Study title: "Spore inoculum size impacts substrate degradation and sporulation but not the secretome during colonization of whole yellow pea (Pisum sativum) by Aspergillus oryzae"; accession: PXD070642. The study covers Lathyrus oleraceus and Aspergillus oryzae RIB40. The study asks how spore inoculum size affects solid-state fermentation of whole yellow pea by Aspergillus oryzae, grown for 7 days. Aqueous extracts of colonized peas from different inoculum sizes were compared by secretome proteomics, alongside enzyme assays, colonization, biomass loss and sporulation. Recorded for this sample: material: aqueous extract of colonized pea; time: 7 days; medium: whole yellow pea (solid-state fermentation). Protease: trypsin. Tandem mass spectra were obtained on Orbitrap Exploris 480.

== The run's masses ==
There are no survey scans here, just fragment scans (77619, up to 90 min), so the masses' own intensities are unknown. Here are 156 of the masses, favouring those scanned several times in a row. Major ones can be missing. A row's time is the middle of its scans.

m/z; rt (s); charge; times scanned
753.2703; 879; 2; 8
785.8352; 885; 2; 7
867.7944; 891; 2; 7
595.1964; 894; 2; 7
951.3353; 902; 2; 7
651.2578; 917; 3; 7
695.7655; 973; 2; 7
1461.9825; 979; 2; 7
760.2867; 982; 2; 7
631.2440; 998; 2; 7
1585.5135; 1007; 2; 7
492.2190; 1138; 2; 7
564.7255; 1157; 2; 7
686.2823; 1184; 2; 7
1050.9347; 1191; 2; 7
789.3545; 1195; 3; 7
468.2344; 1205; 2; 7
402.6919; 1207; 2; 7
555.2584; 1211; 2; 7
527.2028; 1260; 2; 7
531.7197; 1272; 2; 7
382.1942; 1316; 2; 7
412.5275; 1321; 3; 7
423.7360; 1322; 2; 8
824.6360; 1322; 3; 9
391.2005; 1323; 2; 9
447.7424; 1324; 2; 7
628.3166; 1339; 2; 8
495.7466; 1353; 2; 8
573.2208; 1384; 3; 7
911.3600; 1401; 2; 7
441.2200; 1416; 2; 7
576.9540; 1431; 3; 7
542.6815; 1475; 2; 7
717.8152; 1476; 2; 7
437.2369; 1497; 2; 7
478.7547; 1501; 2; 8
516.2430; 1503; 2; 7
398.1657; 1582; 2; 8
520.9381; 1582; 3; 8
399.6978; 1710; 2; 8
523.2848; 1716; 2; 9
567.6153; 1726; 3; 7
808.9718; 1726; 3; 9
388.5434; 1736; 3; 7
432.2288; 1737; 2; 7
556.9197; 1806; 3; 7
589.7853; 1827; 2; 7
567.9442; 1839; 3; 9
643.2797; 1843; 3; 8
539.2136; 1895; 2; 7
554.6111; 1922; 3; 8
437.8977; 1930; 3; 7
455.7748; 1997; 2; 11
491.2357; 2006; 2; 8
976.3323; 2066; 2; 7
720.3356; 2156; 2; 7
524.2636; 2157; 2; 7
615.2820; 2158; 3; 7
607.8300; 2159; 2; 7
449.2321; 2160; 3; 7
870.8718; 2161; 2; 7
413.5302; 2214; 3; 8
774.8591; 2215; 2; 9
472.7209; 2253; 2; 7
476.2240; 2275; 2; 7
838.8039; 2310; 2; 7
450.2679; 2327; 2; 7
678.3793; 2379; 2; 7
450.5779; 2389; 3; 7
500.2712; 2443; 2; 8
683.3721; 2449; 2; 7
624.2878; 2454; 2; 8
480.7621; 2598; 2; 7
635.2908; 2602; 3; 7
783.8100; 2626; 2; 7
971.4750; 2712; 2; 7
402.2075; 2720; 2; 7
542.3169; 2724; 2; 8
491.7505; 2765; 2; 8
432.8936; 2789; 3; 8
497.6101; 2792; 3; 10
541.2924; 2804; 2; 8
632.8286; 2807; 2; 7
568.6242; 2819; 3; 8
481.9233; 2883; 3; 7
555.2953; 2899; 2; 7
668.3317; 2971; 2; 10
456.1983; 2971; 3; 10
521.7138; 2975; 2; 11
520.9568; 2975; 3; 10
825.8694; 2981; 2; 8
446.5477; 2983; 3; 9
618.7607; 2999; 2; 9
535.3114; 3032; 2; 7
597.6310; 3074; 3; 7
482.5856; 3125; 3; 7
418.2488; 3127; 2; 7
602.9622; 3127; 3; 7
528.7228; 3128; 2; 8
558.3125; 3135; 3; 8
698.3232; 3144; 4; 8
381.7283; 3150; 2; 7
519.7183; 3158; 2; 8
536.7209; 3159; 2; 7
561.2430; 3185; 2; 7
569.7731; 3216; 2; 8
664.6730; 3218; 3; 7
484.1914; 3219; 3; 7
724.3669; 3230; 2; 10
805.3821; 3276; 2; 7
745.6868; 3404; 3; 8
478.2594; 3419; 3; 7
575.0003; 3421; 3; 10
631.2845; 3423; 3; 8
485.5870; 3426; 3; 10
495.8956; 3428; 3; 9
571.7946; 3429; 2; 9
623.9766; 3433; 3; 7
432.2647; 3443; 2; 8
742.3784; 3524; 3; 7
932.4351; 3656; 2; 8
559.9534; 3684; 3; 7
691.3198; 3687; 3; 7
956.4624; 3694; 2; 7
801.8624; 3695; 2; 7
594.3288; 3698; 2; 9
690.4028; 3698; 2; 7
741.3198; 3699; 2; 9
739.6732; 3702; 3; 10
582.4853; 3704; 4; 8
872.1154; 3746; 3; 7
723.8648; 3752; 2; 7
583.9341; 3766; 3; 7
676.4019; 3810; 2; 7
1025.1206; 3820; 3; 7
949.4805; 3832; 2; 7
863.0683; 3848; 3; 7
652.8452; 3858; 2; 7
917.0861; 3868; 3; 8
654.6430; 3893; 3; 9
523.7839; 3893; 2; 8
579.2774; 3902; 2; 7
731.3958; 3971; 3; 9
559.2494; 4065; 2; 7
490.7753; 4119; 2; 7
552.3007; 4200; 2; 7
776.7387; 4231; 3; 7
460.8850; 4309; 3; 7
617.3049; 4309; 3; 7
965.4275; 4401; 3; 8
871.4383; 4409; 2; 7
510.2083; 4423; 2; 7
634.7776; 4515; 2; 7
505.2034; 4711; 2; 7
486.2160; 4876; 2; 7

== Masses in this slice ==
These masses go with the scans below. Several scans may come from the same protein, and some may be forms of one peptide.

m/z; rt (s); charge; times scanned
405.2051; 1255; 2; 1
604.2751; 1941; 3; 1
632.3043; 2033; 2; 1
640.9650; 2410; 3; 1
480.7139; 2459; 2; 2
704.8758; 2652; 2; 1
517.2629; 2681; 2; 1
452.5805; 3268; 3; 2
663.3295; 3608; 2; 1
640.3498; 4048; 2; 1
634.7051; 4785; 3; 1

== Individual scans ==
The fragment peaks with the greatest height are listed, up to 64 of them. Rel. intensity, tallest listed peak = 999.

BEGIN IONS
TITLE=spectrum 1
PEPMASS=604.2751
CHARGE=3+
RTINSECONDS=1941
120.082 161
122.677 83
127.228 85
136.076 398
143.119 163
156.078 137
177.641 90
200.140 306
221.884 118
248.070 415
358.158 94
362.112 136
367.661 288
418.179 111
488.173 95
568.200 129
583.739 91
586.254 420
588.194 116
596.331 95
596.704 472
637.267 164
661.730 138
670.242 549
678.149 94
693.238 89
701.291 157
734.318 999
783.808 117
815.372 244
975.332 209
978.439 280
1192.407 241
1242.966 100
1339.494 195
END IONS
Best hit: GITYHENYVPSDQC(+57.02)K (prob. 90%)
Source protein: DNA, SC020 (AO090020000162, Q2U4X6)
Peak identities: 136.076 Imm-Y; 143.119 a2; 367.661 y6^2; 418.179 y3-NH3; 637.267 y5; 734.318 y6; 815.372 b7; 978.439 b8

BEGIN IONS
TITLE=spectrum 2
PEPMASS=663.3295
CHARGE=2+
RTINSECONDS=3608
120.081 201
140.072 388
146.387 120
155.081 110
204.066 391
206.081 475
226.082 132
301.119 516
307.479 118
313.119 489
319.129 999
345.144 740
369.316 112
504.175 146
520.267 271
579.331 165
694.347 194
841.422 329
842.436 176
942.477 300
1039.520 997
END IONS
Best hit: ATNPTFDLSGFR (prob. 90%)
Source protein: DNA, SC026 (AO090026000063, Q2UFV5)
Peak identities: 120.081 Imm-F; 155.081 b2-H2O; 520.267 y9^2; 579.331 y5; 694.347 y6; 841.422 y7; 942.477 y8; 1039.520 y9

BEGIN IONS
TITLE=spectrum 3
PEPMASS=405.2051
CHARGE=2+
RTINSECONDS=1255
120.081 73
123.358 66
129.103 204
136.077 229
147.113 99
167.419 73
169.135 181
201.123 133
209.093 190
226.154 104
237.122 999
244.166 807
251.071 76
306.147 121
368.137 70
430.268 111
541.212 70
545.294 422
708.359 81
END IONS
Best hit: TYDSVPK (prob. 99%)
Source protein: Dihydrofolate reductase (AO090011000807, Q2TZL3)
Peak identities: 129.103 y1-H2O; 136.077 Imm-Y; 147.113 y1; 226.154 y2-H2O; 237.122 a2; 244.166 y2; 430.268 y4; 545.294 y5; 708.359 y6

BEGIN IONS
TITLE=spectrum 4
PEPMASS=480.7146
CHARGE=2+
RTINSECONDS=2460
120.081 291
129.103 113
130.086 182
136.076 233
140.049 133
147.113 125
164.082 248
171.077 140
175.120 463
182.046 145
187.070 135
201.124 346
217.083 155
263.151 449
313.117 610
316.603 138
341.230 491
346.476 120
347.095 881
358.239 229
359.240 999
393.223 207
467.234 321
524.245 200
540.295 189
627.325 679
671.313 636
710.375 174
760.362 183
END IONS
Best hit: ADM(+15.99)SFFAR (prob. 99%)
Source protein: Dihydrofolate reductase (AO090011000807, Q2TZL3)
Peak identities: 120.081 Imm-F; 175.120 y1; 187.070 b2; 393.223 y3; 540.295 y4; 627.325 y5

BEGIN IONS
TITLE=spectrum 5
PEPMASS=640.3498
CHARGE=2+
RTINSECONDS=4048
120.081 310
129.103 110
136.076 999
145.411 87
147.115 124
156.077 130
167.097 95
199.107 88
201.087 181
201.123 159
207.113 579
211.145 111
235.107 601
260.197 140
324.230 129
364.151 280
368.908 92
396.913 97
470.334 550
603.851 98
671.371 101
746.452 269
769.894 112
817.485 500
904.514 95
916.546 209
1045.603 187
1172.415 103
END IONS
Best hit: YAEVAFEPLLK (prob. 99%)
Source protein: DNA, SC020 (AO090020000162, Q2U4X6)
Peak identities: 120.081 Imm-F; 129.103 y1-H2O; 136.076 Imm-Y; 147.115 y1; 201.087 internal-AE; 207.113 a2; 211.145 internal-PL; 235.107 b2; 260.197 y2; 324.230 internal-PLL; 364.151 b3; 470.334 y4; 746.452 y6; 817.485 y7; 916.546 y8; 1045.603 y9

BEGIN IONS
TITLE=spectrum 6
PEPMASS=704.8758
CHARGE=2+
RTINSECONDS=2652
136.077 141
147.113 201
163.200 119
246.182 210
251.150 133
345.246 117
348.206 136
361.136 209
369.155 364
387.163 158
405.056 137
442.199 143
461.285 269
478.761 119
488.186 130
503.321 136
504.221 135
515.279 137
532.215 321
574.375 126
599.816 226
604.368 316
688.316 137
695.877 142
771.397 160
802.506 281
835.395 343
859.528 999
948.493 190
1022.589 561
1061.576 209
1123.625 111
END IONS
Best hit: GGGGGTYGVVTSAVVK (prob. 99%)
Source protein: DNA, SC020 (AO090020000162, Q2U4X6)
Peak identities: 136.077 Imm-Y; 147.113 y1; 246.182 y2; 369.155 b6-H2O; 387.163 b6; 503.321 y5; 532.215 b7-H2O; 604.368 y6; 695.877 precursor-H2O^2; 802.506 y8; 859.528 y9; 1022.589 y10

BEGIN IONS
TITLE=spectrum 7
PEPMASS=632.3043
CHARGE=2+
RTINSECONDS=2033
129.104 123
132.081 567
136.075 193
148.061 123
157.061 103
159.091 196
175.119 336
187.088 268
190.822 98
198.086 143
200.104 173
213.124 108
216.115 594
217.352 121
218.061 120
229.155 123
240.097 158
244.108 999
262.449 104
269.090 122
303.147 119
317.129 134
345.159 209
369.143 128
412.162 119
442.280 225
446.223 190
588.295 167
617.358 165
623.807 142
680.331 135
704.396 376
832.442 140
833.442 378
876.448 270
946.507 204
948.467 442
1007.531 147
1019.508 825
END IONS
Best hit: GWADESTAQAVK isolated at M+1 (prob. 90%)
Source protein: DNA, SC020 (AO090020000162, Q2U4X6)
Peak identities: 129.104 y1-H2O; 159.091 Imm-W; 200.104 internal-AQ; 216.115 a2; 229.155 y2-NH3; 244.108 b2; 412.162 b4-H2O; 617.358 y6; 704.396 y7; 833.442 y8; 948.467 y9; 1019.508 y10

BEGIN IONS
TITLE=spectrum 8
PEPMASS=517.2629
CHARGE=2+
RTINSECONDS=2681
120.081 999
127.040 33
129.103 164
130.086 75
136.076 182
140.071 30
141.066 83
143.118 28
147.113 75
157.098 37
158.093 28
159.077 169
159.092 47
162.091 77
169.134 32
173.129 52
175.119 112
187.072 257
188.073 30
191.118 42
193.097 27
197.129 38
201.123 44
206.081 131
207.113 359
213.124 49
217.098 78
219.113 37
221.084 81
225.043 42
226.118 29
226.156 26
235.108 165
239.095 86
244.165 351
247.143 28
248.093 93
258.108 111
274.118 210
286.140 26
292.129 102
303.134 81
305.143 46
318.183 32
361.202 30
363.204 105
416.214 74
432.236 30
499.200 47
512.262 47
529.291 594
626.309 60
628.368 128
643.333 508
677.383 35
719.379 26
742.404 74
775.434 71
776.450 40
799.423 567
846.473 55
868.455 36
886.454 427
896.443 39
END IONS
Best hit: FSGVNPAWR (prob. 99%)
Source protein: DNA, SC020 (AO090020000162, Q2U4X6)
Peak identities: 120.081 Imm-F; 129.103 internal-GV-CO; 157.098 internal-GV; 158.093 y1-NH3; 159.092 Imm-W; 175.119 y1; 207.113 a2; 217.098 b2-H2O; 235.108 b2; 274.118 b3-H2O; 292.129 b3; 361.202 y2; 432.236 y3; 512.262 y4-NH3; 529.291 y4; 626.309 y5-NH3; 643.333 y5; 742.404 y6; 799.423 y7; 886.454 y8
Probable second peptide in the scan: GEAFVIGDPK [z=2] - 147.113 y1; 187.072 b2; 244.165 y2; 258.108 b3; 416.214 y4; 628.368 y6; 775.434 y7; 846.473 y8

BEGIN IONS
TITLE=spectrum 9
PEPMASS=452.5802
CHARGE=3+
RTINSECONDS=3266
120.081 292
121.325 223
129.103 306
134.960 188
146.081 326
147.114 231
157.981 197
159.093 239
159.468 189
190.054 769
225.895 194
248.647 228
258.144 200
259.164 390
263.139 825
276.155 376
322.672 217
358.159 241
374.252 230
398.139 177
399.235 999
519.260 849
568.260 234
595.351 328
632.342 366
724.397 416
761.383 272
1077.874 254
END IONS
Best hit: ERLPVELGWEK (prob. 99%)
Source protein: DNA, SC026 (AO090026000063, Q2UFV5)
Peak identities: 129.103 y1-H2O; 147.114 y1; 159.093 Imm-W; 248.647 b4^2; 258.144 y2-H2O; 276.155 y2; 399.235 b3; 519.260 y4; 595.351 b5; 632.342 y5; 724.397 b6; 761.383 y6

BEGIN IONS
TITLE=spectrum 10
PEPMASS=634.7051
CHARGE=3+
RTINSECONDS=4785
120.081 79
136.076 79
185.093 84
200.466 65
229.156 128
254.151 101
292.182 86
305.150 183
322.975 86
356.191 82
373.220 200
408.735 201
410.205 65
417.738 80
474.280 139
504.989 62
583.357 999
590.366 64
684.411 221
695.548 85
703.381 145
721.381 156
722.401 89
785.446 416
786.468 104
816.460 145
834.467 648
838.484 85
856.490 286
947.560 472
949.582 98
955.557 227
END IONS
Best hit: PPTNPLTLIVATTPIPTR (prob. 99%)
Source protein: Dihydrofolate reductase (AO090011000807, Q2TZL3)
Peak identities: 292.182 y5^2; 356.191 y3-NH3; 373.220 y3; 410.205 b4; 583.357 y5; 684.411 y6; 703.381 b7-H2O; 785.446 y7; 816.460 b8-H2O; 834.467 b8; 838.484 y8-H2O; 856.490 y8; 947.560 b9; 955.557 y9

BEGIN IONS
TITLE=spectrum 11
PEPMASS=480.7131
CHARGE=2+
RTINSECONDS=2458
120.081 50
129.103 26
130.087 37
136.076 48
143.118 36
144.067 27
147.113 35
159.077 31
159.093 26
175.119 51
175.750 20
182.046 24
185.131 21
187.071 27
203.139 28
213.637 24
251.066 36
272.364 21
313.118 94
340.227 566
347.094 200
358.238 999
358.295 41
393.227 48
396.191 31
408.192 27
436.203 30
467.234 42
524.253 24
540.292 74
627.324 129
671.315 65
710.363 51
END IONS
Same precursor as scan 4 and at about the same time. Shared peaks include scan 4's b2, y1, y3, y4 and y5.
Best hit: ADM(+15.99)SFFAR (prob. 90%)
Source protein: Dihydrofolate reductase (AO090011000807, Q2TZL3)
Peak identities: 120.081 Imm-F; 159.077 a2; 175.119 y1; 187.071 b2; 393.227 y3; 540.292 y4; 627.324 y5; 710.363 y6-CH4SO

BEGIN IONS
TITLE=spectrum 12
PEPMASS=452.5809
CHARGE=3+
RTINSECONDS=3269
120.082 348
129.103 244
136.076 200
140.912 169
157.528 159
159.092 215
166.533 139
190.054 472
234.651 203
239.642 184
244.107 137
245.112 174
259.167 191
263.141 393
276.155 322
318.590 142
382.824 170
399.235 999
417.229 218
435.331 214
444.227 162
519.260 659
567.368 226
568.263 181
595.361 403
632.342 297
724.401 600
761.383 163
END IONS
The same precursor as scan 9 and at about the same time. Recurring here: scan 9's b3, b5, b6, y2, y4, y5 and y6.
Best hit: ERLPVELGWEK (prob. 99%)
Source protein: DNA, SC026 (AO090026000063, Q2UFV5)
Peak identities: 129.103 y1-H2O; 159.092 Imm-W; 239.642 b4-H2O^2; 244.107 internal-GW; 276.155 y2; 399.235 b3; 444.227 y3-H2O; 519.260 y4; 595.361 b5; 632.342 y5; 724.401 b6; 761.383 y6

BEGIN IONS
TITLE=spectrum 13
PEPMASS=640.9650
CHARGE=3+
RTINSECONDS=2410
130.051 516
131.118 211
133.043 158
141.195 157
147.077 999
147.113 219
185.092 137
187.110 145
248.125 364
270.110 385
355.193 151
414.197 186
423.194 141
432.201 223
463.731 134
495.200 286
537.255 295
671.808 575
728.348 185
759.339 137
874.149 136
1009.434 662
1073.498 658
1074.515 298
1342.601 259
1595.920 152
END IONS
Best hit: unidentified

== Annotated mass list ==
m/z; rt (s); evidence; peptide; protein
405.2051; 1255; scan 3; TYDSVPK; Dihydrofolate reductase (Q2TZL3)
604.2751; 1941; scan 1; GITYHENYVPSDQC(+57.02)K; DNA, SC020 (Q2U4X6)
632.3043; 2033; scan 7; GWADESTAQAVK isolated at M+1; DNA, SC020 (Q2U4X6)
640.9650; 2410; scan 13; unknown; -
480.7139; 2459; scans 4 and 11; ADM(+15.99)SFFAR; Dihydrofolate reductase (Q2TZL3)
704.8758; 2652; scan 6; GGGGGTYGVVTSAVVK; DNA, SC020 (Q2U4X6)
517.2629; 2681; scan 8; FSGVNPAWR; DNA, SC020 (Q2U4X6)
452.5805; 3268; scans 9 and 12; ERLPVELGWEK; DNA, SC026 (Q2UFV5)
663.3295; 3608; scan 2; ATNPTFDLSGFR; DNA, SC026 (Q2UFV5)
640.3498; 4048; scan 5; YAEVAFEPLLK; DNA, SC020 (Q2U4X6)
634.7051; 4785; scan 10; PPTNPLTLIVATTPIPTR; Dihydrofolate reductase (Q2TZL3)

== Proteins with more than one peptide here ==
- Scans 1, 5, 6, 7 and 8: 5 peptides of DNA, SC020 (AO090020000162, Q2U4X6). These scans cover residues 173-187, 281-296, 374-384, 479-487 and 498-509 of its 595 residues.
- Scans 2, 9 and 12: 2 peptides of DNA, SC026 (AO090026000063, Q2UFV5). These scans cover residues 156-167 and 202-212 of its 242 residues.
- Scans 3, 4, 10 and 11: 3 peptides of Dihydrofolate reductase (AO090011000807, Q2TZL3). These scans cover residues 2-19, 39-46 and 66-72 of its 248 residues.